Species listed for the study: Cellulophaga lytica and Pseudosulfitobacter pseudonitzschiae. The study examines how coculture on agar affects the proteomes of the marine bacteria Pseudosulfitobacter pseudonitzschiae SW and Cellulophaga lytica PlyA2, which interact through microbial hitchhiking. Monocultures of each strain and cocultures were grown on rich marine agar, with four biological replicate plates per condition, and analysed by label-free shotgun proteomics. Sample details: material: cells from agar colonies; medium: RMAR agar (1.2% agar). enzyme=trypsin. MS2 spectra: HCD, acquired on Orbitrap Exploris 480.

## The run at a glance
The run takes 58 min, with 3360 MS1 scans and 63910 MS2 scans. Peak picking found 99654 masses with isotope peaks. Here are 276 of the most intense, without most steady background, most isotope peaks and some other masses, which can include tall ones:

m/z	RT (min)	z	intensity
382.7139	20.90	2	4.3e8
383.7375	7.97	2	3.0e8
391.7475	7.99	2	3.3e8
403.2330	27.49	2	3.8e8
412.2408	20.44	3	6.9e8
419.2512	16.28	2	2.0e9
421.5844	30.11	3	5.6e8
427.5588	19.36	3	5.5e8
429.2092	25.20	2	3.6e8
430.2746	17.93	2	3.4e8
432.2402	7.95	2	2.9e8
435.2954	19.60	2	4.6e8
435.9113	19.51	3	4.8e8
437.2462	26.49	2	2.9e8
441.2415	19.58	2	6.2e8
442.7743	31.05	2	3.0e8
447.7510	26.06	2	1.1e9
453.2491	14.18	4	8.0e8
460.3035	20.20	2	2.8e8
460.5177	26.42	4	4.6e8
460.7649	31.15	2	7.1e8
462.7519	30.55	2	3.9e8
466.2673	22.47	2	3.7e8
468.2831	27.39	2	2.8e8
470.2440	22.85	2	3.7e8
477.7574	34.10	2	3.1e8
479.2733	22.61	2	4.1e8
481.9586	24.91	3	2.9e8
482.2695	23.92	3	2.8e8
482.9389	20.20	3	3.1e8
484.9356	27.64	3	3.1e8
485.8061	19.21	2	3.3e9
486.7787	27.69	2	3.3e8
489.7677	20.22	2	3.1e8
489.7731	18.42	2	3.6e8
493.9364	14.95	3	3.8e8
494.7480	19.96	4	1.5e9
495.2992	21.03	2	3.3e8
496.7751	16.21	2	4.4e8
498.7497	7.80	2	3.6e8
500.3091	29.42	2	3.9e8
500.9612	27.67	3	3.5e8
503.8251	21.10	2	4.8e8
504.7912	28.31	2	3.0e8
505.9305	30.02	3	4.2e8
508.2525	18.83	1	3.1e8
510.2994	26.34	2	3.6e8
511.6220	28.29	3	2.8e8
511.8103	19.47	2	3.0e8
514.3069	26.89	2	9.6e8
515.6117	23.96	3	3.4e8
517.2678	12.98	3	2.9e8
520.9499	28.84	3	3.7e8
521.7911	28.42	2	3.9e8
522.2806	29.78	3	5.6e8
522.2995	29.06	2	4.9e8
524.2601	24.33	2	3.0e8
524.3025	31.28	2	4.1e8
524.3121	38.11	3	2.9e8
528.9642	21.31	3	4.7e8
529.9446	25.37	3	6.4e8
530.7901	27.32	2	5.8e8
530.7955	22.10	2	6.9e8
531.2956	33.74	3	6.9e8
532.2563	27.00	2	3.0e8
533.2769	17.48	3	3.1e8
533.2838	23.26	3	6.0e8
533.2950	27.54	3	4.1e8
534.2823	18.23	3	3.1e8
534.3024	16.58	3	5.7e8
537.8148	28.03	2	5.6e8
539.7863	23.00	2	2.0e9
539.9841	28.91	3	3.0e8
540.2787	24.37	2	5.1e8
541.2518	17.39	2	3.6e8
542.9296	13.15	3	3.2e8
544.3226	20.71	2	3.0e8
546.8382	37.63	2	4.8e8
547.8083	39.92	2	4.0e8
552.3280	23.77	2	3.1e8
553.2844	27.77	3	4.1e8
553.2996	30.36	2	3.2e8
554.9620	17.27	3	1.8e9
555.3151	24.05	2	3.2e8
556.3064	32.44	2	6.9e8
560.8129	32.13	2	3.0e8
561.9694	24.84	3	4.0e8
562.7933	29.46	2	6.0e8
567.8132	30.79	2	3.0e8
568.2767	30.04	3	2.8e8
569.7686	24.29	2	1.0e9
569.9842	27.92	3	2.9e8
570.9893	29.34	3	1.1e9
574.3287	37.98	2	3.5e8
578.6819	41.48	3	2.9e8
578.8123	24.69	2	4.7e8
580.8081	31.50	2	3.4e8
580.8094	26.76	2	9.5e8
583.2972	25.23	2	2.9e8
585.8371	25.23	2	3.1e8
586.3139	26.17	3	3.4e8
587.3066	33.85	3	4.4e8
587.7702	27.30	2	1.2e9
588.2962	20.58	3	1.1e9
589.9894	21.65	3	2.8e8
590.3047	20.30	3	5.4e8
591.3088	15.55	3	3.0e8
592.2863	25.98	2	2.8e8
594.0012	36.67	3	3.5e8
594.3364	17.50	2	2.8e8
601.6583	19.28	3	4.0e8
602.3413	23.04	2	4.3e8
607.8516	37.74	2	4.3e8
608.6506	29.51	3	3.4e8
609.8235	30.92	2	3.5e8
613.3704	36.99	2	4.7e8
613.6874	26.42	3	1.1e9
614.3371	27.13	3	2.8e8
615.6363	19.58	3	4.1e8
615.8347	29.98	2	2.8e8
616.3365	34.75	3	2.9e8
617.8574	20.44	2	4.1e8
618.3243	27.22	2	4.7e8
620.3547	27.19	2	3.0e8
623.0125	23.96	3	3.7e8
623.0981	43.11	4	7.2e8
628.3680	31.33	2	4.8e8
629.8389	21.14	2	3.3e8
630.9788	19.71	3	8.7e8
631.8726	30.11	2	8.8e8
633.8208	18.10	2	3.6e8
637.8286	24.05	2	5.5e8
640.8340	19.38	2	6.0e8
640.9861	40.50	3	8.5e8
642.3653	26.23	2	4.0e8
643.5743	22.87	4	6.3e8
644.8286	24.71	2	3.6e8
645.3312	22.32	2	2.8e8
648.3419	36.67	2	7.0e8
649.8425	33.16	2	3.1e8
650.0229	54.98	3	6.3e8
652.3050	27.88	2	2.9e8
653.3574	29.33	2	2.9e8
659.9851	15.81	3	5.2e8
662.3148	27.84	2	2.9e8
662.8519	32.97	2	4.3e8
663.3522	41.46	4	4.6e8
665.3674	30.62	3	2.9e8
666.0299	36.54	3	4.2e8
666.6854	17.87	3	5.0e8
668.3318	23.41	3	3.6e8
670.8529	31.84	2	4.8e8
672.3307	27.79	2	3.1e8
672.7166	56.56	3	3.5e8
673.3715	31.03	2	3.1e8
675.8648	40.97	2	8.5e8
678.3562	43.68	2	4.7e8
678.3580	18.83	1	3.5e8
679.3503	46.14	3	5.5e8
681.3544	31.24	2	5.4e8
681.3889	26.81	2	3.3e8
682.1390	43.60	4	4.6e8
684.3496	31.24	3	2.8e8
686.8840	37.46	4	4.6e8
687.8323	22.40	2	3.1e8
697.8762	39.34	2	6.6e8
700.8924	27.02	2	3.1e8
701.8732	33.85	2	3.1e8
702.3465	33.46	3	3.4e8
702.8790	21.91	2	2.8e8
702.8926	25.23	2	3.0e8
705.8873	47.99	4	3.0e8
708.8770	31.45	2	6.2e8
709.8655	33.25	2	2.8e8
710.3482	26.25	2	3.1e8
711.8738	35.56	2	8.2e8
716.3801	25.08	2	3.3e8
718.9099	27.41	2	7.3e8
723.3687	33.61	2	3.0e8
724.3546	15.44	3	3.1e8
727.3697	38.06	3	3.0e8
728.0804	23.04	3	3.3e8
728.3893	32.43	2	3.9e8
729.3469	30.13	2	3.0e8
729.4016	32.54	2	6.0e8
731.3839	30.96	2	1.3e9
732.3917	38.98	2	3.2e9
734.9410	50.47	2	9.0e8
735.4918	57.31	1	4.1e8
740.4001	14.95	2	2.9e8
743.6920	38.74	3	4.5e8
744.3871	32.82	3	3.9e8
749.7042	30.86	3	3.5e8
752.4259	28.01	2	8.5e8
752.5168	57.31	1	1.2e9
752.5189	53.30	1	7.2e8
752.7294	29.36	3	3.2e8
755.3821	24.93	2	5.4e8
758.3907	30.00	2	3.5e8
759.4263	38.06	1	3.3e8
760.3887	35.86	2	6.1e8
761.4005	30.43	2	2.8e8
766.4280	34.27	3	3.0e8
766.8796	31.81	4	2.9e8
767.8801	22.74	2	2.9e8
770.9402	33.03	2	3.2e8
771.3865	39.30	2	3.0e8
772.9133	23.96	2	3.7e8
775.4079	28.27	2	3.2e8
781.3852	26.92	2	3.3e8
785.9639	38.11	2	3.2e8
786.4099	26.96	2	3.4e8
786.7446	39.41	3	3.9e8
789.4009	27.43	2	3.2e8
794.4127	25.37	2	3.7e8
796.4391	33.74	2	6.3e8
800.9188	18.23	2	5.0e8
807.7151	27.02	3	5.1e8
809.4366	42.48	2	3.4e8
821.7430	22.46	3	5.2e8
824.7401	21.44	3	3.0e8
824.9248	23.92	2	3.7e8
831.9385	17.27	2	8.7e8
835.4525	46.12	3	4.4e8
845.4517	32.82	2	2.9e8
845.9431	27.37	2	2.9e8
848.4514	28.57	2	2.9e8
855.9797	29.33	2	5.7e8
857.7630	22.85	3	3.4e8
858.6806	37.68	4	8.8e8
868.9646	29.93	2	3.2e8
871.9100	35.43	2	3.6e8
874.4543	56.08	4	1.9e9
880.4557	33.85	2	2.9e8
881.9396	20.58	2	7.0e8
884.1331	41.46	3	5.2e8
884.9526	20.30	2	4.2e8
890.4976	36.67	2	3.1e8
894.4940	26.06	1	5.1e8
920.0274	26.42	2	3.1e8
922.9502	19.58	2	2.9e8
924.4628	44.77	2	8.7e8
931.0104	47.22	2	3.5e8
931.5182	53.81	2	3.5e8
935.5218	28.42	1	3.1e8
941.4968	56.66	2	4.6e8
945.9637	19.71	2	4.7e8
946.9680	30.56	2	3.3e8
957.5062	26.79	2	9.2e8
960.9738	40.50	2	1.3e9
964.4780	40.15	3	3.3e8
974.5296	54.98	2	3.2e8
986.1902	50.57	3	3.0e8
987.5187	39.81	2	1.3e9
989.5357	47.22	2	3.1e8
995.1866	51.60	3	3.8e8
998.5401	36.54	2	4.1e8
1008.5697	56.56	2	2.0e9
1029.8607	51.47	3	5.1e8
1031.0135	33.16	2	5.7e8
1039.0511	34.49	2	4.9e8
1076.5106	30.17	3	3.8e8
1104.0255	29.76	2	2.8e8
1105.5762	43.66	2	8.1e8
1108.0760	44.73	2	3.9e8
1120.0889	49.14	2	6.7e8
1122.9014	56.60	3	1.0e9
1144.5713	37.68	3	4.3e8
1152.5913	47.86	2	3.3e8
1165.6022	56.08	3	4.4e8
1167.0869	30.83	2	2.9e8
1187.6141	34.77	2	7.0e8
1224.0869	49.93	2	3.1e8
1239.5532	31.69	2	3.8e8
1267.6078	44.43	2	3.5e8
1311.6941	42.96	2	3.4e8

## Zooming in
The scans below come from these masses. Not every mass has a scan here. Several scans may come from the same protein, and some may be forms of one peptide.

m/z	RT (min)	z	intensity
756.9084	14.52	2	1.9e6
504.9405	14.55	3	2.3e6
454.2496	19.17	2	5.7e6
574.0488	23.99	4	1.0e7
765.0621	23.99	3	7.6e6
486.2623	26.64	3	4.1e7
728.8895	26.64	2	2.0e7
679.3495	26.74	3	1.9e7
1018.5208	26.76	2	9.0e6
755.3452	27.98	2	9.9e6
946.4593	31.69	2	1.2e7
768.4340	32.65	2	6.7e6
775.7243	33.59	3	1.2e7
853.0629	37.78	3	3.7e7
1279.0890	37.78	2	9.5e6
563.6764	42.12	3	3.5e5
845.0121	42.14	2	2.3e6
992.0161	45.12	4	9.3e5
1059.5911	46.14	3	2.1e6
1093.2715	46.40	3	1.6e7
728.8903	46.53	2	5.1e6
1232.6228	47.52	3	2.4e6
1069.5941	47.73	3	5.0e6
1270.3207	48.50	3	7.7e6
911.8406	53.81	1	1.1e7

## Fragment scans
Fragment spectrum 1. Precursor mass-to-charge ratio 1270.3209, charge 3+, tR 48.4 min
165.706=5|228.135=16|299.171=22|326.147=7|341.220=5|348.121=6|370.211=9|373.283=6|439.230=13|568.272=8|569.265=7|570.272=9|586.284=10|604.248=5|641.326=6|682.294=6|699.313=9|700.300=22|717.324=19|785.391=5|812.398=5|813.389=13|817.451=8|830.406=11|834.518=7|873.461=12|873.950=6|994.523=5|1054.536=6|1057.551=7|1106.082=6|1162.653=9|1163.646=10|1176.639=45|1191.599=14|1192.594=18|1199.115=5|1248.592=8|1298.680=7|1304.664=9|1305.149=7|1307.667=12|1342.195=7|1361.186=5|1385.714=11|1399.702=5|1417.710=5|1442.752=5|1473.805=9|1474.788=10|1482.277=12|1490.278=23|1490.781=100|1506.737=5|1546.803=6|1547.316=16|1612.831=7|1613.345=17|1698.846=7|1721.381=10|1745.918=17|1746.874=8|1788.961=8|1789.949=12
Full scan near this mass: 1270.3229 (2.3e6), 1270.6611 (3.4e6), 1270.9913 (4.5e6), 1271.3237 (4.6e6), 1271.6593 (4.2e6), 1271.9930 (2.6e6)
First choice: LNAASEMLPLSSAQWGNIHPFAPVDQAEGYQILLK, probability 0.90
Source protein: Glycine dehydrogenase (decarboxylating) (gcvP, F0RED0)
Peaks accounted for: 228.135: b2, 299.171: b3, 348.121: internal SEM, 370.211: b4, 373.283: y3, 439.230: b5-H2O, 568.272: b6-H2O, 569.265: b6-NH3, 586.284: b6, 699.313: b7-H2O, 700.300: b7-NH3, 717.324: b7, 812.398: b8-H2O, 813.389: b8-NH3, 830.406: b8, 834.518: y7, 1162.653: y10, 1473.805: y13, 1490.278: y27++, 1546.803: y28++, 1547.316: y28++ isotope, 1746.874: y32-H2O++, 1788.961: y16, 1789.949: y16 isotope

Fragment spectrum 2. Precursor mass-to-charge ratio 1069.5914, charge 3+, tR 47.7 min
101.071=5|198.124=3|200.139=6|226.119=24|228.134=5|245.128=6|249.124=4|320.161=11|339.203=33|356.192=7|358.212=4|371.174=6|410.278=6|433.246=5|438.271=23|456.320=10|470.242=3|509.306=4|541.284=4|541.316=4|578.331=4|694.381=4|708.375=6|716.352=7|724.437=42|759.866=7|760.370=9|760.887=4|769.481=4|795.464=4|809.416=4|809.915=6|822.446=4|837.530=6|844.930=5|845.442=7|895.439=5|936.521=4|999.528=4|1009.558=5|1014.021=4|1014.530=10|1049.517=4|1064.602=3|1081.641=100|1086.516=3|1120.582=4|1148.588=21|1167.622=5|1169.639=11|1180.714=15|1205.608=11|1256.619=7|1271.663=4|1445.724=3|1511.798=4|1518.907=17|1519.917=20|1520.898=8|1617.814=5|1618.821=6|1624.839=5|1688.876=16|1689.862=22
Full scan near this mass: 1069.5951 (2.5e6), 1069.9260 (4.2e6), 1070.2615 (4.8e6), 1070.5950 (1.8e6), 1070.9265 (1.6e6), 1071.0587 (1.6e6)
First choice: TFAIPHGGGGPGVGPICVAPQLVPFLPGNPVIK, probability 0.90
Source protein: Glycine dehydrogenase (decarboxylating) (gcvP, F0RED0)
Peaks accounted for: 101.071: imm(Q), 198.124: internal PQ-CO, 226.119: internal PQ, 245.128: internal PF, 249.124: b2, 320.161: b3, 339.203: internal PQL, 358.212: internal PFL, 371.174: internal GPIC, 433.246: b4, 438.271: internal PQLV, 456.320: y4, 541.316: y10++, 578.331: internal PGNPVI, 708.375: b16++, 724.437: y7, 795.464: y15++, 809.416: b18++, 809.915: b18++ isotope, 837.530: y8, 844.930: b19++, 895.439: b10, 1014.021: b22++, 1049.517: b12, 1064.602: y10-NH3, 1081.641: y10, 1148.588: b13, 1180.714: y11, 1205.608: b14, 1518.907: y14, 1519.917: y14 isotope, 1617.814: b18, 1618.821: b18 isotope, 1688.876: b19

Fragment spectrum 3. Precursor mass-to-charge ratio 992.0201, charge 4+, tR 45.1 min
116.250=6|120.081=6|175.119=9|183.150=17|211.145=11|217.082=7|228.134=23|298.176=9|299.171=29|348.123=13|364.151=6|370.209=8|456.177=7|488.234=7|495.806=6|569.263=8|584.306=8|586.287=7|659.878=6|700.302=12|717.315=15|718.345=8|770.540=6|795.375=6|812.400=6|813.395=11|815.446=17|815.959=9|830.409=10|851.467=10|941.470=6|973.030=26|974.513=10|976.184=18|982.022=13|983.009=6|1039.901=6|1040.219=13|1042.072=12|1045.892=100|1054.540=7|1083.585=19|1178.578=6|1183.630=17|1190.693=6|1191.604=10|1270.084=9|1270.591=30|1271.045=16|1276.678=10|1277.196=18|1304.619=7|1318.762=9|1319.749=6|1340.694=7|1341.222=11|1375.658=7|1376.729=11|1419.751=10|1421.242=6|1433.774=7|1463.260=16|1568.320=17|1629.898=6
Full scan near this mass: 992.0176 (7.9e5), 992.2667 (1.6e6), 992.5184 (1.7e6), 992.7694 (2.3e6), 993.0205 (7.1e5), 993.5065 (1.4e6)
Against scan 1, this peptide measures about 156.11 Da heavier. Shared peaks include scan 1's b2, b3, b4, b6, b7 and b8. Shifted by that mass, divided by the ion's charge: that scan's y10 to 1318.762 (y11 here), y13 to 1629.898 (y14 here), y27++ to 1568.320 (y28++ here).
First choice: LNAASEMLPLSSAQWGNIHPFAPVDQAEGYQILLKR, probability 0.99
Source protein: Glycine dehydrogenase (decarboxylating) (gcvP, F0RED0)
Peaks accounted for: 120.081: imm(F), 175.119: y1, 183.150: internal LP-CO, 211.145: internal LP, 217.082: internal SE, 228.134: b2, 298.176: internal PLS, 299.171: b3, 348.123: internal SEM, 370.209: b4, 495.806: y8++, 569.263: b6-NH3, 584.306: internal PLSSAQ, 586.287: b6, 659.878: y11++, 700.302: b7-NH3, 717.315: b7, 770.540: y6, 812.400: b8-H2O, 813.395: b8-NH3, 815.446: y14++, 830.409: b8, 851.467: y22+++, 973.030: y17++, 1045.892: y28+++, 1083.585: y29+++, 1183.630: y21++, 1190.693: y10, 1276.678: y22++, 1318.762: y11, 1340.694: y23++, 1419.751: y25++, 1433.774: y12, 1463.260: y26++, 1568.320: y28++, 1629.898: y14

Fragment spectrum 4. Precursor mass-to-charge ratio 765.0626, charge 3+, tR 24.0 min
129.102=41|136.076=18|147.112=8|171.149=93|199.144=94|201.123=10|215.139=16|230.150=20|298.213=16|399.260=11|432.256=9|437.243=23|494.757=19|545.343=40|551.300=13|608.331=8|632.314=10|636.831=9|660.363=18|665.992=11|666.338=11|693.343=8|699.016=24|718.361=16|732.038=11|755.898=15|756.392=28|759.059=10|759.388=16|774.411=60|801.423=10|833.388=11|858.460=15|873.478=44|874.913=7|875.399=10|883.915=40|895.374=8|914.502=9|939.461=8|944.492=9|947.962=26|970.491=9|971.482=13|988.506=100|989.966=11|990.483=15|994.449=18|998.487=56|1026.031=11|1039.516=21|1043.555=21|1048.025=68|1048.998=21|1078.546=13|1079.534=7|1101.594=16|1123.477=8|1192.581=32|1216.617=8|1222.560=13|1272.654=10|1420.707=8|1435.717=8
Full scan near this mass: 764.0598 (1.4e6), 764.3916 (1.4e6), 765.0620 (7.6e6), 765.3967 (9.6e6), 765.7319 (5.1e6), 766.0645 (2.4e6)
First choice: VVVTKTDDYGNIDVNDLREK, probability 0.99
Source protein: Glycine dehydrogenase (decarboxylating) (gcvP, F0RED0)
Peaks accounted for: 129.102: y1-H2O, 136.076: imm(Y), 147.112: y1, 171.149: a2, 199.144: b2, 201.123: internal VT, 230.150: internal TK, 298.213: b3, 399.260: b4, 432.256: y3, 437.243: y7++, 494.757: y8++, 545.343: y4, 551.300: y9++, 636.831: y11++, 660.363: y5, 665.992: y17+++, 699.016: y18+++, 718.361: y12++, 732.038: y19+++, 756.392: y6-H2O, 759.059: parent-H2O+++, 759.388: parent-NH3+++, 774.411: y6, 833.388: y14++, 858.460: b8, 873.478: y7, 874.913: b16++, 875.399: y15-NH3++, 883.915: y15++, 939.461: y16-NH3++, 947.962: y16++, 970.491: y8-H2O, 971.482: y8-NH3, 988.506: y8, 989.966: y17-NH3++, 998.487: y17++, 1039.516: y18-NH3++, 1048.025: y18++, 1078.546: b10, 1101.594: y9, 1192.581: b11, 1272.654: y11, 1420.707: b13, 1435.717: y12

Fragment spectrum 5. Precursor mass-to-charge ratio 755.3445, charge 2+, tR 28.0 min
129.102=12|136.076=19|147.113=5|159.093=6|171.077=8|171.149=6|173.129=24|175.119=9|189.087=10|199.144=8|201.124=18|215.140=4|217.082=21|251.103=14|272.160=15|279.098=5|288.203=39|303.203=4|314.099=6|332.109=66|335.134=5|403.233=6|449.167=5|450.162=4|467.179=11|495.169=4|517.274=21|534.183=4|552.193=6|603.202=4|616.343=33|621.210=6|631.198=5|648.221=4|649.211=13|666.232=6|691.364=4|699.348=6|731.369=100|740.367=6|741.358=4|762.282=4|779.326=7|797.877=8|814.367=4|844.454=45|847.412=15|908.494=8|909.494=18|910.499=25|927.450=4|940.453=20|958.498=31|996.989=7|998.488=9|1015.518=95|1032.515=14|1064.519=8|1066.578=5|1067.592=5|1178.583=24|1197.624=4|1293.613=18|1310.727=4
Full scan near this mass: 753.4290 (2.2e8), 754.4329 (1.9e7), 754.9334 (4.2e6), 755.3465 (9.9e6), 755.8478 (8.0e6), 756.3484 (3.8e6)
First choice: TDDYGNIDVNDLR, probability 0.99
Source protein: Glycine dehydrogenase (decarboxylating) (gcvP, F0RED0)
Peaks accounted for: 136.076: imm(Y), 175.119: y1, 189.087: a2, 217.082: b2, 251.103: internal DY-CO, 279.098: internal DY, 288.203: y2, 314.099: b3-H2O, 332.109: b3, 335.134: internal YGN, 403.233: y3, 450.162: internal DYGN, 467.179: a4, 495.169: b4, 517.274: y4, 534.183: b5-H2O, 552.193: b5, 616.343: y5, 648.221: b6-H2O, 649.211: b6-NH3, 666.232: b6, 731.369: y6, 779.326: b7, 844.454: y7, 958.498: y8, 998.488: y9-NH3, 1015.518: y9, 1178.583: y10, 1293.613: y11

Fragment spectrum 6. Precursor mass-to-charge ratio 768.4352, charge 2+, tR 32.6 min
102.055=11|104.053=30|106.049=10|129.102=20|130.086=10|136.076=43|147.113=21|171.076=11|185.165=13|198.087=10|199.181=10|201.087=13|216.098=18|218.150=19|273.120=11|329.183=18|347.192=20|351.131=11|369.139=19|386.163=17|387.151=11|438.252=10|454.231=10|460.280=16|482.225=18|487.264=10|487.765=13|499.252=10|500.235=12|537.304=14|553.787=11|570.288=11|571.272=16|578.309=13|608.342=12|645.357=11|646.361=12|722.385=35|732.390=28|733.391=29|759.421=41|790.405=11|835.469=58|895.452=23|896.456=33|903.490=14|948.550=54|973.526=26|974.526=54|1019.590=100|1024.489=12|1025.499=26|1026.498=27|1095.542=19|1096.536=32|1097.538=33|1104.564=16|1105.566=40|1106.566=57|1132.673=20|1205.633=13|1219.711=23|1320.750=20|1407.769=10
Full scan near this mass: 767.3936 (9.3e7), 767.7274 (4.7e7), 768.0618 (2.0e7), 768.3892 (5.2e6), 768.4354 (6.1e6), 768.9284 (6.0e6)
First choice: QSTSIAILNANYIK, probability 0.90
Source protein: Glycine dehydrogenase (decarboxylating) (gcvP, F0RED0)
Peaks accounted for: 129.102: y1-H2O, 130.086: y1-NH3, 136.076: imm(Y), 147.113: y1, 198.087: b2-H2O, 216.098: b2, 386.163: b4-H2O, 387.151: b4-NH3, 499.252: b5-H2O, 500.235: b5-NH3, 537.304: y4, 570.288: b6-H2O, 571.272: b6-NH3, 608.342: y5, 722.385: y6, 759.421: parent-H2O++, 835.469: y7, 948.550: y8, 1019.590: y9, 1132.673: y10, 1219.711: y11, 1320.750: y12

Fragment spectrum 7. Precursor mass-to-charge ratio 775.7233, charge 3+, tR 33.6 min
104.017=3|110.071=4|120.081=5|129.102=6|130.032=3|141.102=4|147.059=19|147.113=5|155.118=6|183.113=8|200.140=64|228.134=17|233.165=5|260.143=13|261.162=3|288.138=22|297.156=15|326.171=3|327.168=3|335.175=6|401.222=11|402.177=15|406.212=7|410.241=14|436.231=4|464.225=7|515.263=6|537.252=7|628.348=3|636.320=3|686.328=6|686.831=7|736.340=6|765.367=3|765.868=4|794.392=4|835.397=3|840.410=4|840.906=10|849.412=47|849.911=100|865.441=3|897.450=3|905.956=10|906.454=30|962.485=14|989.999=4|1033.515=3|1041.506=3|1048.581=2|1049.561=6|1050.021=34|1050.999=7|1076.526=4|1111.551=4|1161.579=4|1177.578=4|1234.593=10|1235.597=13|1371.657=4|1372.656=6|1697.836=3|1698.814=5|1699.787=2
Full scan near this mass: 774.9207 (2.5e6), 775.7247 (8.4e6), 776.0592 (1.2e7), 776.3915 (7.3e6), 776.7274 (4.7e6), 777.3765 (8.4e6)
First choice: NIC[+71.0371]LIPASAHGTNPASAVMAGMK, probability 0.90
Source protein: Glycine dehydrogenase (decarboxylating) (gcvP, F0RED0)
Peaks accounted for: 110.071: imm(H), 129.102: y1-H2O, 147.113: y1, 200.140: a2, 228.134: b2, 260.143: y2-H2O, 288.138: internal IC[+71.0371], 327.168: internal PASA, 335.175: y3, 401.222: internal IC[+71.0371]L, 402.177: b3, 406.212: y4, 464.225: internal PASAH, 515.263: b4, 537.252: y5, 628.348: b5, 636.320: y6, 686.328: y14++, 686.831: y14++ isotope, 765.367: y16++, 765.868: y16++ isotope, 794.392: y8, 840.410: y18-H2O++, 840.906: y18-NH3++, 849.412: y18++, 865.441: y9, 897.450: y19-NH3++, 905.956: y19++, 962.485: y10, 1076.526: y11, 1177.578: y12, 1234.593: y13, 1235.597: y13 isotope, 1371.657: y14, 1372.656: y14 isotope, 1697.836: y18

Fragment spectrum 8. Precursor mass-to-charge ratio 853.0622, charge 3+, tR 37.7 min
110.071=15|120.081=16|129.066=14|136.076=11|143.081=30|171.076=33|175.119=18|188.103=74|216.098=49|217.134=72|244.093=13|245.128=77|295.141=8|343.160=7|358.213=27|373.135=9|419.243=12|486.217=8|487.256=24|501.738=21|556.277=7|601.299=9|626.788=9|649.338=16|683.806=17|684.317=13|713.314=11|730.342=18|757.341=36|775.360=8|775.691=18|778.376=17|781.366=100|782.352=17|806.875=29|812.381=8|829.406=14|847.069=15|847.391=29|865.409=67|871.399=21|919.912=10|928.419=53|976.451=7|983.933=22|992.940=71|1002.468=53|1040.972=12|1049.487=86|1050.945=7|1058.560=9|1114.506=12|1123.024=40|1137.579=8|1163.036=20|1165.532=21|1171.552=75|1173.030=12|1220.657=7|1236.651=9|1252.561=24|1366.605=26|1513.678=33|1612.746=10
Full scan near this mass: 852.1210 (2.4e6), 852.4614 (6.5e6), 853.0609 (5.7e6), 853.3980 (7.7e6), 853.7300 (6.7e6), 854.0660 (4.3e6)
First choice: NTPFLENEVFNSYHSETELMR, probability 0.99
Source protein: Glycine dehydrogenase (decarboxylating) (gcvP, F0RED0)
Peaks accounted for: 110.071: imm(H), 120.081: imm(F), 136.076: imm(Y), 175.119: y1, 188.103: a2, 216.098: b2, 217.134: internal PF-CO, 244.093: internal EN, 245.128: internal PF, 295.141: b3-H2O, 343.160: internal NEV, 358.213: internal PFL, 373.135: internal ENE, 419.243: y3, 486.217: internal LENE, 487.256: internal PFLE, 501.738: y8++, 556.277: b5-NH3, 601.299: internal PFLEN, 626.788: y10++, 649.338: y5, 683.806: y11++, 730.342: internal PFLENE, 757.341: y12++, 778.376: y6, 781.366: y19+++, 806.875: y13++, 847.391: parent-NH3+++, 865.409: y7, 871.399: y14++, 919.912: y15-NH3++, 928.419: y15++, 983.933: y16-H2O++, 992.940: y16++, 1002.468: y8, 1040.972: y17-NH3++, 1049.487: y17++, 1114.506: y18-NH3++, 1123.024: y18++, 1163.036: y19-NH3++, 1165.532: y9, 1171.552: y19++, 1252.561: y10, 1366.605: y11, 1513.678: y12, 1612.746: y13

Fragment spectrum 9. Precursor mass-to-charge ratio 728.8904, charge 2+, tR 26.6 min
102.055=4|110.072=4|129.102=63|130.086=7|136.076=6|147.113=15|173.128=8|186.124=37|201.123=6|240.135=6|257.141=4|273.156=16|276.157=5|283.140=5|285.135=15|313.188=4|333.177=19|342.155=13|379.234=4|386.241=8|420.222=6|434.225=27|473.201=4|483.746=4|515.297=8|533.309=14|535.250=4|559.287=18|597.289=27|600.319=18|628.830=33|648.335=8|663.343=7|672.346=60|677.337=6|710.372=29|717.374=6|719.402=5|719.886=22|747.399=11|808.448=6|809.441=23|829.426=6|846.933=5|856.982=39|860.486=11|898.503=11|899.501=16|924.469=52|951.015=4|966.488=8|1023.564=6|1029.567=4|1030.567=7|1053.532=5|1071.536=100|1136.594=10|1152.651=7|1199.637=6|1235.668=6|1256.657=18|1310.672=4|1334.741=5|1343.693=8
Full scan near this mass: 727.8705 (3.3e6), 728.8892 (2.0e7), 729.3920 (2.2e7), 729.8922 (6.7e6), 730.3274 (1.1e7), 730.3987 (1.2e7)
First choice: LSGKFDVLYTGEK, probability 0.99
Source protein: Glycine dehydrogenase (decarboxylating) (gcvP, F0RED0)
Peaks accounted for: 102.055: imm(E), 129.102: y1-H2O, 130.086: y1-NH3, 136.076: imm(Y), 147.113: y1, 173.128: a2, 186.124: internal GK, 201.123: b2, 240.135: b3-H2O, 273.156: internal SGK, 276.157: y2, 333.177: y3, 386.241: b4, 420.222: internal SGKF, 434.225: y4, 515.297: b5-H2O, 533.309: b5, 597.289: y5, 600.319: y10++, 628.830: y11++, 648.335: b6, 663.343: y12-H2O++, 672.346: y12++, 710.372: y6, 719.886: parent-H2O++, 747.399: b7, 809.441: y7, 860.486: b8, 924.469: y8, 1053.532: y9-H2O, 1071.536: y9, 1199.637: y10, 1256.657: y11, 1310.672: b12, 1343.693: y12
Likely interfering peptide: FHGMPPAIVVGIHQQAQQAR/3 at m/z 729.05, with 285.135: b2, 342.155: b3, 829.426: y7, 966.488: y8, 1136.594: y10, 1235.668: y11

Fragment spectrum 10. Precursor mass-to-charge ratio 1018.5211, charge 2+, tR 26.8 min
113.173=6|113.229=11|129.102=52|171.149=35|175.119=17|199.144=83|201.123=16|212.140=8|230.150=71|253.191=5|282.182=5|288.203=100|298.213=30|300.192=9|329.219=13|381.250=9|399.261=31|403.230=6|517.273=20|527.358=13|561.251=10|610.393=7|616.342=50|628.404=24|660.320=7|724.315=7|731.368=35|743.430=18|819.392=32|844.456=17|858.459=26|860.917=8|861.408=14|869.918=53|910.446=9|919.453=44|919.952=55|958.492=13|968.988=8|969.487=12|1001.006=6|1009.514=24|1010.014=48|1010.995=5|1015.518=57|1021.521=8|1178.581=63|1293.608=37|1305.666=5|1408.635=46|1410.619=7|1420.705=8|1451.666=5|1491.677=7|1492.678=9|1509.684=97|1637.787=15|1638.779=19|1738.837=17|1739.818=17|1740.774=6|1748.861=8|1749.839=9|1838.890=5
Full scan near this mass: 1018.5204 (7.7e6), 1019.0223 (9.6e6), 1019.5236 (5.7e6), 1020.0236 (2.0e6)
Against scan 4, the neutral mass is about 257.14 Da lighter. The peaks in common include that scan's b2, b3, b4, b8 and b13. Moved by the same mass: scan 4's y3 to 175.119 (y1 here), y4 to 288.203 (y2 here), y5 to 403.230 (y3 here), y6 to 517.273 (y4 here), y7 to 616.342 (y5 here).
First choice: VVVTKTDDYGNIDVNDLR, probability 0.99
Source protein: Glycine dehydrogenase (decarboxylating) (gcvP, F0RED0)
Peaks accounted for: 171.149: a2, 175.119: y1, 199.144: b2, 201.123: internal VT, 212.140: internal TK-H2O, 230.150: internal TK, 282.182: internal VVT-H2O, 288.203: y2, 298.213: b3, 300.192: internal VVT, 329.219: internal VTK, 381.250: b4-H2O, 399.261: b4, 403.230: y3, 517.273: y4, 527.358: b5, 610.393: b6-H2O, 616.342: y5, 628.404: b6, 731.368: y6, 743.430: b7, 819.392: y14++, 844.456: y7, 858.459: b8, 860.917: y15-H2O++, 861.408: y15-NH3++, 869.918: y15++, 910.446: y16-H2O++, 919.453: y16++, 919.952: y16++ isotope, 958.492: y8, 968.988: y17++, 969.487: y17++ isotope, 1009.514: parent-H2O++, 1010.014: parent-NH3++, 1015.518: y9, 1021.521: b9, 1178.581: y10, 1293.608: y11, 1305.666: b12, 1408.635: y12, 1420.705: b13, 1491.677: y13-H2O, 1492.678: y13-H2O isotope, 1509.684: y13, 1637.787: y14, 1638.779: y14 isotope, 1738.837: y15

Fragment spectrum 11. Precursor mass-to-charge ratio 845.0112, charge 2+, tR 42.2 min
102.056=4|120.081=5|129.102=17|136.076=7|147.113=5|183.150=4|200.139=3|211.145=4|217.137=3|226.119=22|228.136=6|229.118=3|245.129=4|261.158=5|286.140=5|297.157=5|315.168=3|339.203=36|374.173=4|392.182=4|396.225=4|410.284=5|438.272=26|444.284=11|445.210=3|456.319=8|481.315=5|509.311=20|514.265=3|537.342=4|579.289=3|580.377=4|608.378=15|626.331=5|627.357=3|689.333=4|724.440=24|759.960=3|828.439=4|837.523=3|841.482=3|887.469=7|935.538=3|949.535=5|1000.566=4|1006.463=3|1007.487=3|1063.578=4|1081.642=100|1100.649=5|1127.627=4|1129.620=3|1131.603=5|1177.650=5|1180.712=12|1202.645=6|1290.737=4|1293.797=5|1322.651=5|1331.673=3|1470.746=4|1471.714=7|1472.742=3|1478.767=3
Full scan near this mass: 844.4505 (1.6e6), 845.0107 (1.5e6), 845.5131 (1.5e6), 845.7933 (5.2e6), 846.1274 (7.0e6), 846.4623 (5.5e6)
Against scan 2, this peptide measures about 1517.74 Da lighter. The peaks in common include that scan's y4, y7, y8, y10 and y11.
First choice: VAPQLVPFLPGNPVIK, probability 0.99
Source protein: Glycine dehydrogenase (decarboxylating) (gcvP, F0RED0)
Peaks accounted for: 120.081: imm(F), 129.102: y1-H2O, 147.113: y1, 297.157: internal APQ, 339.203: internal PQL, 396.225: b4, 438.272: internal PQLV, 456.319: y4, 481.315: a5, 509.311: b5, 608.378: b6, 626.331: internal PFLPGN, 724.440: y7, 759.960: y14++, 837.523: y8, 1081.642: y10, 1180.712: y11, 1293.797: y12

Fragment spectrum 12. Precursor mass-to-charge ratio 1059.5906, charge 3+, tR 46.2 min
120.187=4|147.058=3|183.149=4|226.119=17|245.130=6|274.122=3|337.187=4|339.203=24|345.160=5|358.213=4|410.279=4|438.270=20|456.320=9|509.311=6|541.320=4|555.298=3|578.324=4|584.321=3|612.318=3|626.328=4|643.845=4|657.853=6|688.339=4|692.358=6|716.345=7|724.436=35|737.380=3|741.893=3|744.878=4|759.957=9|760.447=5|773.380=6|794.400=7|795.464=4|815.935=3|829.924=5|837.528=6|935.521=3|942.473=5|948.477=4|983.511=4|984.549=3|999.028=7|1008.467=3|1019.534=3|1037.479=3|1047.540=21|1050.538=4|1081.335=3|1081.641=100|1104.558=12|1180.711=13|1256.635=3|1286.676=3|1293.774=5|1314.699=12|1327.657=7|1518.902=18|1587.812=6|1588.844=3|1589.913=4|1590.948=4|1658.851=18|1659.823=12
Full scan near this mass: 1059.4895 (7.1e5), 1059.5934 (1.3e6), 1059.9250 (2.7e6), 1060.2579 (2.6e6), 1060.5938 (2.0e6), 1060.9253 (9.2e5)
Compared with scan 2, the neutral mass is about 30.00 Da lighter. The peaks in common include scan 2's y4, y7, y8, y10, y10++, y11, y14 and y15++. Shifted by that mass, divided by the ion's charge: scan 2's b18 to 1587.812 (b17 here), b19 to 1658.851 (b18 here), b19++ to 829.924 (b18++ here), b22++ to 999.028 (b21++ here).
First choice: FAIPHGGGGPGVGPIC[+71.0371]VAPQLVPFLPGNPVIK, probability 0.90
Source protein: Glycine dehydrogenase (decarboxylating) (gcvP, F0RED0)
Peaks accounted for: 226.119: internal PQ, 245.130: internal PF, 274.122: internal C[+71.0371]V, 339.203: internal PQL, 345.160: internal C[+71.0371]VA, 358.213: internal PFL, 438.270: internal PQLV, 456.320: y4, 541.320: y10++, 555.298: internal PIC[+71.0371]VA, 626.328: internal PFLPGN, 657.853: b15++, 724.436: y7, 737.380: b8, 744.878: b16++, 759.957: y14++, 794.400: b9, 795.464: y15++, 829.924: b18++, 837.528: y8, 942.473: b20++, 948.477: b11, 999.028: b21++, 1047.540: b12, 1081.641: y10, 1104.558: b13, 1180.711: y11, 1293.774: y12, 1314.699: b15, 1518.902: y14, 1587.812: b17, 1658.851: b18

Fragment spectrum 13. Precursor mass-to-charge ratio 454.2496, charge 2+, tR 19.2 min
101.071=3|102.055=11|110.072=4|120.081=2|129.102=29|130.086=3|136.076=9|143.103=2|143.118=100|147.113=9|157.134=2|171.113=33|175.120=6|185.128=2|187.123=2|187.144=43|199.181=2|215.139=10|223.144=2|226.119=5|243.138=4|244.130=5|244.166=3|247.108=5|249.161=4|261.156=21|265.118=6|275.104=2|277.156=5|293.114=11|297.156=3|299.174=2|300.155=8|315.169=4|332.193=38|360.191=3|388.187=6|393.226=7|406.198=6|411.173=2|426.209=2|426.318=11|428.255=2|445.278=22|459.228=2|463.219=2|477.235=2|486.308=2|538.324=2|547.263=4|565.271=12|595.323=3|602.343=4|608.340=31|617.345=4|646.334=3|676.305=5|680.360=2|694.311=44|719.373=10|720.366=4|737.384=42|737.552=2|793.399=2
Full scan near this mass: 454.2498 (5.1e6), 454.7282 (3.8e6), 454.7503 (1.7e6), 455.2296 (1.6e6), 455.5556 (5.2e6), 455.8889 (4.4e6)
First choice: GLEYIANK, probability 0.99
Source protein: Glycine dehydrogenase (decarboxylating) (gcvP, F0RED0)
Peaks accounted for: 102.055: imm(E), 129.102: y1-H2O, 130.086: y1-NH3, 136.076: imm(Y), 143.118: a2, 147.113: y1, 157.134: internal IA-CO, 171.113: b2, 185.128: internal IA, 223.144: y4++, 244.130: y2-NH3, 249.161: internal YI-CO, 261.156: y2, 265.118: internal EY-CO, 275.104: internal EY-H2O, 277.156: internal YI, 293.114: internal EY, 299.174: internal IAN, 300.155: b3, 315.169: y3-NH3, 332.193: y3, 360.191: y6-H2O++, 388.187: internal LEY-H2O, 406.198: internal LEY, 428.255: y4-NH3, 445.278: y4, 463.219: b4, 477.235: internal EYIA, 608.340: y5, 719.373: y6-H2O, 737.384: y6

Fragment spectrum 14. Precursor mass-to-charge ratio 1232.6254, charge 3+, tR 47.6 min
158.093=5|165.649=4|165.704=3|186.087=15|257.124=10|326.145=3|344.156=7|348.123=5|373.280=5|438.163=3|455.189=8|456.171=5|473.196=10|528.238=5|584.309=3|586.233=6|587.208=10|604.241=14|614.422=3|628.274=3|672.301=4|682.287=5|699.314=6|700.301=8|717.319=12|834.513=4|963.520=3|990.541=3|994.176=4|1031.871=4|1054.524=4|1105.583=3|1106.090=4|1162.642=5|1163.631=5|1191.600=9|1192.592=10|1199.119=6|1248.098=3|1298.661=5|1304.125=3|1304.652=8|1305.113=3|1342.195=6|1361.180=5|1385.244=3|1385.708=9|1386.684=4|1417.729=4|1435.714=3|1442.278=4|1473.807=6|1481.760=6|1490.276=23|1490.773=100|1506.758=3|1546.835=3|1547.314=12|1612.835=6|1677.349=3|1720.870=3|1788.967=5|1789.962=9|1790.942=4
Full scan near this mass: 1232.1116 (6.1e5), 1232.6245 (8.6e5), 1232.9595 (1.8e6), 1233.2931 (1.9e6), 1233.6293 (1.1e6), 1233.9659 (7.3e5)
Compared with scan 1, the neutral mass is about 113.09 Da lighter. The peaks in common include that scan's y3, y7, y10, y13, y16, y27++ and y28++. Shifted by that mass: that scan's b3 to 186.087 (b2 here), b4 to 257.124 (b3 here), b6 to 473.196 (b5 here), b7 to 604.241 (b6 here), b8 to 717.319 (b7 here).
First choice: NAASEMLPLSSAQWGNIHPFAPVDQAEGYQILLK, probability 0.90
Source protein: Glycine dehydrogenase (decarboxylating) (gcvP, F0RED0)
Peaks accounted for: 158.093: a2, 186.087: b2, 257.124: b3, 326.145: b4-H2O, 344.156: b4, 348.123: internal SEM, 373.280: y3, 455.189: b5-H2O, 456.171: b5-NH3, 473.196: b5, 586.233: b6-H2O, 587.208: b6-NH3, 604.241: b6, 614.422: y5, 699.314: b7-H2O, 700.301: b7-NH3, 717.319: b7, 834.513: y7, 963.520: y17++, 1105.583: y20++, 1106.090: y20++ isotope, 1162.642: y10, 1473.807: y13, 1481.760: y27-NH3++, 1490.276: y27++, 1546.835: y28++, 1788.967: y16, 1789.962: y16 isotope

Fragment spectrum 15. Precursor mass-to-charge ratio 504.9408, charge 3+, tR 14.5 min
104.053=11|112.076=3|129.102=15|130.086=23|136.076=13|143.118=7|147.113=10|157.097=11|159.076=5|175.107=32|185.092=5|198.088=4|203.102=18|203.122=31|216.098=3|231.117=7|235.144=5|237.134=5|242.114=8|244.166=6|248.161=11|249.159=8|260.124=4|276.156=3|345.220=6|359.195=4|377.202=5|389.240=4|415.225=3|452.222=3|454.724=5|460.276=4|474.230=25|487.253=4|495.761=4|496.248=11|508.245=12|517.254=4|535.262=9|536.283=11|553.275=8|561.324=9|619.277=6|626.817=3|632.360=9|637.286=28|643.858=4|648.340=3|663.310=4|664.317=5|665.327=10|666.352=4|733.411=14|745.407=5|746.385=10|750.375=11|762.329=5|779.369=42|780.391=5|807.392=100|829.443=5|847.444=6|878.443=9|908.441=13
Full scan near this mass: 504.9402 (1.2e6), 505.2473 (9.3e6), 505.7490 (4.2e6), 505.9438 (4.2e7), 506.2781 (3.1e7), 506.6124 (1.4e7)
First choice: VHNTTINTATAIEK, probability 0.99
Source protein: Glycine dehydrogenase (decarboxylating) (gcvP, F0RED0)
Peaks accounted for: 129.102: y1-H2O, 130.086: y1-NH3, 147.113: y1, 237.134: b2, 276.156: y2, 389.240: y3, 415.225: y8-H2O++, 452.222: b4, 460.276: y4, 535.262: b5-H2O, 553.275: b5, 561.324: y5, 632.360: y6, 648.340: b6-H2O, 666.352: b6, 733.411: y7, 780.391: b7, 829.443: y8-H2O, 847.444: y8
Likely interfering peptide: TTGIEMETK/2 at m/z 505.25, with 203.102: b2, 248.161: y2, 260.124: b3, 377.202: y3, 508.245: y4, 637.286: y5, 762.329: b7, 807.392: y7, 908.441: y8

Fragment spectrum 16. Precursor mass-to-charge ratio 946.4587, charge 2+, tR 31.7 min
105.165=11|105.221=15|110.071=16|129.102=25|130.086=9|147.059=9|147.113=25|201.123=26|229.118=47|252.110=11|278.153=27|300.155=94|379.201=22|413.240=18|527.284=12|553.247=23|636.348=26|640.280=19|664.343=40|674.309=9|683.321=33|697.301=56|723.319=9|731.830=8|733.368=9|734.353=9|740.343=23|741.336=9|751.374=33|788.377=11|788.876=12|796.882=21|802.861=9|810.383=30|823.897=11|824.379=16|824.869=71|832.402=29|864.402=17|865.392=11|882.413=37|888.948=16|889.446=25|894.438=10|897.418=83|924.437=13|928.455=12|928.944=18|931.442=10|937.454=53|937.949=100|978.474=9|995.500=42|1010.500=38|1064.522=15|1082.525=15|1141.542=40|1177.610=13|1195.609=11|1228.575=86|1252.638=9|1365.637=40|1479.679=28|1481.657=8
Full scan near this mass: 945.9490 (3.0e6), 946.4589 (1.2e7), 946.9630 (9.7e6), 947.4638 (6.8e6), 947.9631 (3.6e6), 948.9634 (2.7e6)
First choice: DLALNHSMISLGSC[+71.0371]TMK, probability 0.90
Source protein: Glycine dehydrogenase (decarboxylating) (gcvP, F0RED0)
Peaks accounted for: 110.071: imm(H), 129.102: y1-H2O, 130.086: y1-NH3, 147.113: y1, 201.123: a2, 229.118: b2, 252.110: internal NH, 278.153: y2, 300.155: b3, 379.201: y3, 413.240: b4, 527.284: b5, 553.247: y4, 636.348: a6, 640.280: y5, 664.343: b6, 674.309: y12-H2O++, 683.321: y12++, 697.301: y6, 731.830: y13-NH3++, 733.368: b7-H2O, 734.353: b7-NH3, 740.343: y13++, 751.374: b7, 788.377: y14-NH3++, 788.876: y14-NH3++ isotope, 796.882: y14++, 810.383: y7, 823.897: y15-NH3++, 832.402: y15++, 864.402: b8-H2O, 865.392: b8-NH3, 882.413: b8, 888.948: y16++, 889.446: y16++ isotope, 897.418: y8, 937.454: parent-H2O++, 937.949: parent-NH3++, 978.474: b9-NH3, 995.500: b9, 1010.500: y9, 1064.522: b10-H2O, 1082.525: b10, 1141.542: y10, 1177.610: b11-H2O, 1195.609: b11, 1228.575: y11, 1252.638: b12, 1365.637: y12, 1479.679: y13

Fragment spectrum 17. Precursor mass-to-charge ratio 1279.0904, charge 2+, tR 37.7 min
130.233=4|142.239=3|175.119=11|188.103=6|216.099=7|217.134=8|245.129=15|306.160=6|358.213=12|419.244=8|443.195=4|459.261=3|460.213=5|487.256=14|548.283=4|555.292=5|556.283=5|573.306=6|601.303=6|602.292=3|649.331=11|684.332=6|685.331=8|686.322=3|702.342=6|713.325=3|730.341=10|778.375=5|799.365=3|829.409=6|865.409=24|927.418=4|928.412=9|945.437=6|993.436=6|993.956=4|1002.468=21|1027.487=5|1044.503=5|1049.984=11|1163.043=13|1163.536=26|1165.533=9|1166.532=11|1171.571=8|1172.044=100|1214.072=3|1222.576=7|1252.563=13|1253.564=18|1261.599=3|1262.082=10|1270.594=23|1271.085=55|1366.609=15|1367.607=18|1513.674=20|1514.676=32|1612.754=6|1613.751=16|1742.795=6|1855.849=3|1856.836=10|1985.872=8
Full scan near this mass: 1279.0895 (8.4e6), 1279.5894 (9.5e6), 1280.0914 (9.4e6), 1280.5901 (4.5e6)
The same neutral mass as scan 8, in a different charge state and at about the same time. Recurring here: scan 8's y7, y8, y9, y10, y11, y12, y13 and y15++.
First choice: NTPFLENEVFNSYHSETELMR, probability 0.99
Source protein: Glycine dehydrogenase (decarboxylating) (gcvP, F0RED0)
Peaks accounted for: 175.119: y1, 188.103: a2, 216.099: b2, 306.160: y2, 358.213: internal PFL, 419.244: y3, 443.195: b4-NH3, 459.261: internal TPFL, 460.213: b4, 487.256: internal PFLE, 548.283: y4, 555.292: b5-H2O, 556.283: b5-NH3, 573.306: b5, 601.303: internal PFLEN, 649.331: y5, 684.332: b6-H2O, 685.331: b6-NH3, 702.342: b6, 730.341: internal PFLENE, 778.375: y6, 799.365: b7-NH3, 865.409: y7, 927.418: b8-H2O, 928.412: y15++, 945.437: b8, 1002.468: y8, 1027.487: b9-NH3, 1044.503: b9, 1163.043: y19-NH3++, 1163.536: y19-NH3++ isotope, 1165.533: y9, 1166.532: y9 isotope, 1252.563: y10, 1253.564: y10 isotope, 1270.594: parent-NH3++, 1271.085: parent-NH3++ isotope, 1366.609: y11, 1367.607: y11 isotope, 1513.674: y12, 1514.676: y12 isotope, 1612.754: y13, 1855.849: y15

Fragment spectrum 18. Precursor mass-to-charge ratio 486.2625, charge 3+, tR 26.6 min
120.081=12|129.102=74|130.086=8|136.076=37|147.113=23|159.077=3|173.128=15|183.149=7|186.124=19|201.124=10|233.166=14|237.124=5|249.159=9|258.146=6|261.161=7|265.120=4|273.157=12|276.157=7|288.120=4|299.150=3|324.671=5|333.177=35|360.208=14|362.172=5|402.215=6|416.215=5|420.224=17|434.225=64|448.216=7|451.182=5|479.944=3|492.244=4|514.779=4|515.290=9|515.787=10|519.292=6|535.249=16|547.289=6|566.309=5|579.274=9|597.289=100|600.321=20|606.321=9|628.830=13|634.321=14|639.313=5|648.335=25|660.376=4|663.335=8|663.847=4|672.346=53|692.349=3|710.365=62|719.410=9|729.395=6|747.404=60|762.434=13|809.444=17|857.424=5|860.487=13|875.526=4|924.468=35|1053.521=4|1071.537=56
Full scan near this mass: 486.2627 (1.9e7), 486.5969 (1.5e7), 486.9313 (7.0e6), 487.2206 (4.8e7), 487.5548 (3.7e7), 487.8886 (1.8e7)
Same neutral mass as scan 9, at another charge and at about the same time. Shared peaks include scan 9's y5, y6, y7, y8, y9, y10++, y11++ and y12++.
First choice: LSGKFDVLYTGEK, probability 0.99
Source protein: Glycine dehydrogenase (decarboxylating) (gcvP, F0RED0)
Peaks accounted for: 120.081: imm(F), 129.102: y1-H2O, 130.086: y1-NH3, 136.076: imm(Y), 147.113: y1, 159.077: internal TG, 173.128: a2, 186.124: internal GK, 201.124: b2, 237.124: internal YT-CO, 258.146: b3, 265.120: internal YT, 273.157: internal SGK, 276.157: y2, 288.120: internal TGE, 299.150: y5++, 324.671: b6++, 333.177: y3, 362.172: internal FDV, 416.215: y4-H2O, 420.224: internal SGKF, 434.225: y4, 448.216: internal GKFD, 451.182: internal YTGE, 579.274: y5-H2O, 597.289: y5, 600.321: y10++, 628.830: y11++, 648.335: b6, 663.335: y12-H2O++, 672.346: y12++, 710.365: y6, 719.410: a7, 729.395: b7-H2O, 747.404: b7, 809.444: y7, 860.487: b8, 924.468: y8, 1053.521: y9-H2O, 1071.537: y9

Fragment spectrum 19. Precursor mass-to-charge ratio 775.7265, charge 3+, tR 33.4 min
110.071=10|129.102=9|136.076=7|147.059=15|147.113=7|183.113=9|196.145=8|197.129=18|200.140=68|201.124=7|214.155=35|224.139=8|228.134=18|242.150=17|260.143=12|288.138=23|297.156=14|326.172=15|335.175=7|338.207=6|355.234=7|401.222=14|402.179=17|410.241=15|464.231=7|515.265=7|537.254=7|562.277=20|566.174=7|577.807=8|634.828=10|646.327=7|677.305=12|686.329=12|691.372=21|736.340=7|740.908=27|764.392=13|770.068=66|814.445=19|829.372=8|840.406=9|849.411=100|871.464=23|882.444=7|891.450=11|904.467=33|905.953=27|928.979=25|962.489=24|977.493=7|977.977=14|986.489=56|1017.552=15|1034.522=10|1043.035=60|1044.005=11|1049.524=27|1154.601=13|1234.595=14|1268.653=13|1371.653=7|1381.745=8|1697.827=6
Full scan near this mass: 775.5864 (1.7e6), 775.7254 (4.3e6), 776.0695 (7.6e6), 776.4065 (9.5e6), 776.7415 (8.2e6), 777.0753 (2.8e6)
Same precursor as scan 7 and at about the same time. The peaks in common include that scan's y5, y10, y13, y14, y14++, y18, y18++ and y19++.
First choice: NIC[+71.0371]LIPASAHGTNPASAVMAGMK, probability 0.90
Source protein: Glycine dehydrogenase (decarboxylating) (gcvP, F0RED0)
Peaks accounted for: 110.071: imm(H), 129.102: y1-H2O, 147.113: y1, 200.140: a2, 228.134: b2, 260.143: y2-H2O, 335.175: y3, 401.222: internal IC[+71.0371]L, 402.179: b3, 515.265: b4, 537.254: y5, 686.329: y14++, 840.406: y18-H2O++, 849.411: y18++, 905.953: y19++, 962.489: y10, 1049.524: y21++, 1234.595: y13, 1371.653: y14, 1697.827: y18

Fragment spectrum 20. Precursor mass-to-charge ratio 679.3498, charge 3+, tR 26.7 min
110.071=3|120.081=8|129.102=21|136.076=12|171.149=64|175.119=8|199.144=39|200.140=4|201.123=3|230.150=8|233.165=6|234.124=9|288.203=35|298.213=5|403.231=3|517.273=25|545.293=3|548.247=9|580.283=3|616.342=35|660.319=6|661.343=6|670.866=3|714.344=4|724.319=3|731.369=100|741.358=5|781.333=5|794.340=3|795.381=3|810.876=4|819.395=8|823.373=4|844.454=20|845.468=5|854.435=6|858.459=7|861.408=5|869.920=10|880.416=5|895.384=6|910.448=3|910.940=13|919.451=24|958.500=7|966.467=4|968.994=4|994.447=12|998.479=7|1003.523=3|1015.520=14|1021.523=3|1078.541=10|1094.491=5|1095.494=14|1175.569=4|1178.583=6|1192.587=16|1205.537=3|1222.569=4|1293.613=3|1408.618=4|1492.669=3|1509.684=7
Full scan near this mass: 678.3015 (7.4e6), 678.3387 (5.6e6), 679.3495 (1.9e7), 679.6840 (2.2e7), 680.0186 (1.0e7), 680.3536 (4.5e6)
Same neutral mass as scan 10, at another charge and at about the same time. The peaks in common include that scan's y9, y10, y11, y13, y14++, y15++, y16++ and y17++.
First choice: VVVTKTDDYGNIDVNDLR, probability 0.99
Source protein: Glycine dehydrogenase (decarboxylating) (gcvP, F0RED0)
Peaks accounted for: 136.076: imm(Y), 171.149: a2, 175.119: y1, 199.144: b2, 201.123: internal VT, 230.150: internal TK, 288.203: y2, 298.213: b3, 403.231: y3, 517.273: y4, 580.283: y15+++, 616.342: y5, 714.344: y6-NH3, 731.369: y6, 810.876: y14-NH3++, 819.395: y14++, 844.454: y7, 858.459: b8, 861.408: y15-NH3++, 869.920: y15++, 910.448: y16-H2O++, 910.940: y16-NH3++, 919.451: y16++, 958.500: y8, 968.994: y17++, 1015.520: y9, 1021.523: b9, 1078.541: b10, 1175.569: b11-NH3, 1178.583: y10, 1192.587: b11, 1293.613: y11, 1492.669: y13-NH3, 1509.684: y13

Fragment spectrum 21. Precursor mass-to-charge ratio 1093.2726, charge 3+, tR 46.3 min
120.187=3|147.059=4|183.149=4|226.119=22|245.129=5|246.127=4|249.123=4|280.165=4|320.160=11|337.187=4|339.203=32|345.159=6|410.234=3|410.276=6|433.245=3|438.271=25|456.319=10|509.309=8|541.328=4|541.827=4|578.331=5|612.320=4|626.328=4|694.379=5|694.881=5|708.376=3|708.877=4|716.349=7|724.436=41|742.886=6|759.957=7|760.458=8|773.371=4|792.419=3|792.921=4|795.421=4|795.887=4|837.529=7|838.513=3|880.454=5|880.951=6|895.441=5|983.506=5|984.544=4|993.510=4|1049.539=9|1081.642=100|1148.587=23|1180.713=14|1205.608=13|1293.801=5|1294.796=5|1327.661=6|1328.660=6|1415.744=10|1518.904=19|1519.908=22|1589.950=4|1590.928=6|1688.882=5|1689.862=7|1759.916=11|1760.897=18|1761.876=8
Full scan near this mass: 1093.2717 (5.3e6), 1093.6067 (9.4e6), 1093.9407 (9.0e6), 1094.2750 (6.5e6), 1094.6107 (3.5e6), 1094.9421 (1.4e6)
Against scan 2, this peptide measures about 71.04 Da heavier. The peaks in common include that scan's b16++, y4, y7, y8, y10, y10++, y11 and y14. Moved by the same mass, divided by the ion's charge: that scan's b19 to 1759.916, b19++ to 880.454, b22++ to 1049.539.
First choice: TFAIPHGGGGPGVGPIC[+71.0371]VAPQLVPFLPGNPVIK, probability 0.90
Source protein: Glycine dehydrogenase (decarboxylating) (gcvP, F0RED0)
Peaks accounted for: 226.119: internal PQ, 245.129: internal PF, 249.123: b2, 320.160: b3, 339.203: internal PQL, 345.159: internal C[+71.0371]VA, 433.245: b4, 438.271: internal PQLV, 456.319: y4, 541.328: y10++, 541.827: y10++ isotope, 578.331: internal PGNPVI, 626.328: internal PFLPGN, 708.376: b16++, 708.877: b16++ isotope, 724.436: y7, 759.957: y14++, 760.458: y14++ isotope, 837.529: y8, 880.454: b19++, 880.951: b19++ isotope, 895.441: b10, 1049.539: b22++, 1081.642: y10, 1148.587: b13, 1180.713: y11, 1205.608: b14, 1293.801: y12, 1294.796: y12 isotope, 1415.744: b16, 1518.904: y14, 1519.908: y14 isotope, 1589.950: y15, 1759.916: b19

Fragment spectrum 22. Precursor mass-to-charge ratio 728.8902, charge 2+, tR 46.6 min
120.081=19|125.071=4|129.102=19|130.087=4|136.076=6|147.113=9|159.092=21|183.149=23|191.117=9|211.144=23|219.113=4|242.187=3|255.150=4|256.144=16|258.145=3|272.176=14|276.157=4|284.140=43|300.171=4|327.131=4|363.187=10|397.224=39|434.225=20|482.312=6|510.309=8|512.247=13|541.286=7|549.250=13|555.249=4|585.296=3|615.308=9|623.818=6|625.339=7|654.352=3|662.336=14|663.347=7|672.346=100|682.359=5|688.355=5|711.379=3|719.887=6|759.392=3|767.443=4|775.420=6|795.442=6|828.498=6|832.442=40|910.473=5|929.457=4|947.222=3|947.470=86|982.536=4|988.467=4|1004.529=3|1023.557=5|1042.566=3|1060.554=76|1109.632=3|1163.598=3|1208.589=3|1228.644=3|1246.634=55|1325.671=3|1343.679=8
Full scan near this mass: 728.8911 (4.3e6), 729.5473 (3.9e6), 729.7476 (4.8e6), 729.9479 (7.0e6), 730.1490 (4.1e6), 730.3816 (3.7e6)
The same neutral mass as scan 18, in a different charge state, but 20 min later. Recurring here: that scan's b3, y1, y2, y4 and y12++.
First choice: LSGKFDVLYTGEK, probability 0.90
Source protein: Glycine dehydrogenase (decarboxylating) (gcvP, F0RED0)
Peaks accounted for: 120.081: imm(F), 129.102: y1-H2O, 130.087: y1-NH3, 136.076: imm(Y), 147.113: y1, 258.145: b3, 276.157: y2, 434.225: y4, 663.347: y12-H2O++, 672.346: y12++, 719.887: parent-H2O++, 1023.557: b9, 1325.671: y12-H2O, 1343.679: y12
Likely interfering peptide: FNAEEEKGGDDFAEQLSKLGDVYINDAFGTAHR/5 at m/z 729.55, with 541.286: y5, 688.355: y6, 759.392: y7, 988.467: y9

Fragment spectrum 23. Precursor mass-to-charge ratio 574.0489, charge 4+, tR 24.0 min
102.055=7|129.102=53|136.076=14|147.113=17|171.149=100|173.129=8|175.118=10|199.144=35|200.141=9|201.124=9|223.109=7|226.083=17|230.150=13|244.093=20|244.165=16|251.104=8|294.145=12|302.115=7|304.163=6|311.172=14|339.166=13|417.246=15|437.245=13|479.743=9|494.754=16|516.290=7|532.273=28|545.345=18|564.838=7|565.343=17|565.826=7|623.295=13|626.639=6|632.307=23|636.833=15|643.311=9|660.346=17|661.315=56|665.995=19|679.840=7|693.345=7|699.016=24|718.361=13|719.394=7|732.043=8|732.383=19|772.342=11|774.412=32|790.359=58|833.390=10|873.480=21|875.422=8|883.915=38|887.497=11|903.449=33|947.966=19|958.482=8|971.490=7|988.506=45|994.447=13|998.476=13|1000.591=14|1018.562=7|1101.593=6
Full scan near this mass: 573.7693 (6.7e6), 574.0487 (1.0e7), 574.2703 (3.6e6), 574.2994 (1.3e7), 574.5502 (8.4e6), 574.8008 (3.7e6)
Same neutral mass as scan 4, in a different charge state and at about the same time. The peaks in common include that scan's y12++, y14++, y15++, y16++, y17++, y17+++, y18+++ and y19+++.
First choice: VVVTKTDDYGNIDVNDLREK, probability 0.99
Source protein: Glycine dehydrogenase (decarboxylating) (gcvP, F0RED0)
Peaks accounted for: 102.055: imm(E), 129.102: y1-H2O, 136.076: imm(Y), 147.113: y1, 171.149: a2, 173.129: internal VT-CO, 199.144: b2, 201.124: internal VT, 230.150: internal TK, 437.245: y7++, 494.754: y8++, 545.345: y4, 632.307: y16+++, 636.833: y11++, 665.995: y17+++, 699.016: y18+++, 718.361: y12++, 732.043: y19+++, 732.383: y19+++ isotope, 774.412: y6, 833.390: y14++, 873.480: y7, 883.915: y15++, 947.966: y16++, 971.490: y8-NH3, 988.506: y8, 998.476: y17++, 1101.593: y9
Likely interfering peptide: ENLEEDLER/2 at m/z 573.77, with 175.118: y1, 244.093: b2, 304.163: y2, 417.246: y3, 532.273: y4, 661.315: y5, 790.359: y6, 903.449: y7

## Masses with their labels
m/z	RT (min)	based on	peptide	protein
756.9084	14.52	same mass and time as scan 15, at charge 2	VHNTTINTATAIEK	gcvP
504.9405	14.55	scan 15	VHNTTINTATAIEK	gcvP
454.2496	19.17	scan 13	GLEYIANK	gcvP
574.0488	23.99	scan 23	VVVTKTDDYGNIDVNDLREK	gcvP
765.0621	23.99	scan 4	VVVTKTDDYGNIDVNDLREK	gcvP
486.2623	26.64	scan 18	LSGKFDVLYTGEK	gcvP
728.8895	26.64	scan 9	LSGKFDVLYTGEK	gcvP
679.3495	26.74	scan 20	VVVTKTDDYGNIDVNDLR	gcvP
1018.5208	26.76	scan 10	VVVTKTDDYGNIDVNDLR	gcvP
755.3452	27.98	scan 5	TDDYGNIDVNDLR	gcvP
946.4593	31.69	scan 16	DLALNHSMISLGSC[+71.0371]TMK	gcvP
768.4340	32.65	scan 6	QSTSIAILNANYIK	gcvP
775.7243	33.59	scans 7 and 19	NIC[+71.0371]LIPASAHGTNPASAVMAGMK	gcvP
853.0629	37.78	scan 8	NTPFLENEVFNSYHSETELMR	gcvP
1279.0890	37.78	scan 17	NTPFLENEVFNSYHSETELMR	gcvP
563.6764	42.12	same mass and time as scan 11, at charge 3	VAPQLVPFLPGNPVIK	gcvP
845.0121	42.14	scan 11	VAPQLVPFLPGNPVIK	gcvP
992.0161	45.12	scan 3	LNAASEMLPLSSAQWGNIHPFAPVDQAEGYQILLKR	gcvP
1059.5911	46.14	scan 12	FAIPHGGGGPGVGPIC[+71.0371]VAPQLVPFLPGNPVIK	gcvP
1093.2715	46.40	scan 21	TFAIPHGGGGPGVGPIC[+71.0371]VAPQLVPFLPGNPVIK	gcvP
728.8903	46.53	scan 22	LSGKFDVLYTGEK	gcvP
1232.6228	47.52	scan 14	NAASEMLPLSSAQWGNIHPFAPVDQAEGYQILLK	gcvP
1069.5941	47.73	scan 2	TFAIPHGGGGPGVGPICVAPQLVPFLPGNPVIK	gcvP
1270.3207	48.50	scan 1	LNAASEMLPLSSAQWGNIHPFAPVDQAEGYQILLK	gcvP
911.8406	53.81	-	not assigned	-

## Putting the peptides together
- Scans 1, 2, 3, 4, 5, 6, 7, 8, 9, 10, 11, 12, 13, 14, 15, 16, 17, 18, 19, 20, 21, 22 and 23: 16 peptides of Glycine dehydrogenase (decarboxylating) (gcvP, F0RED0). These scans cover residues 352-373, 463-483, 492-544, 589-631, 702-734, 772-785 and 788-800 of its 950 residues.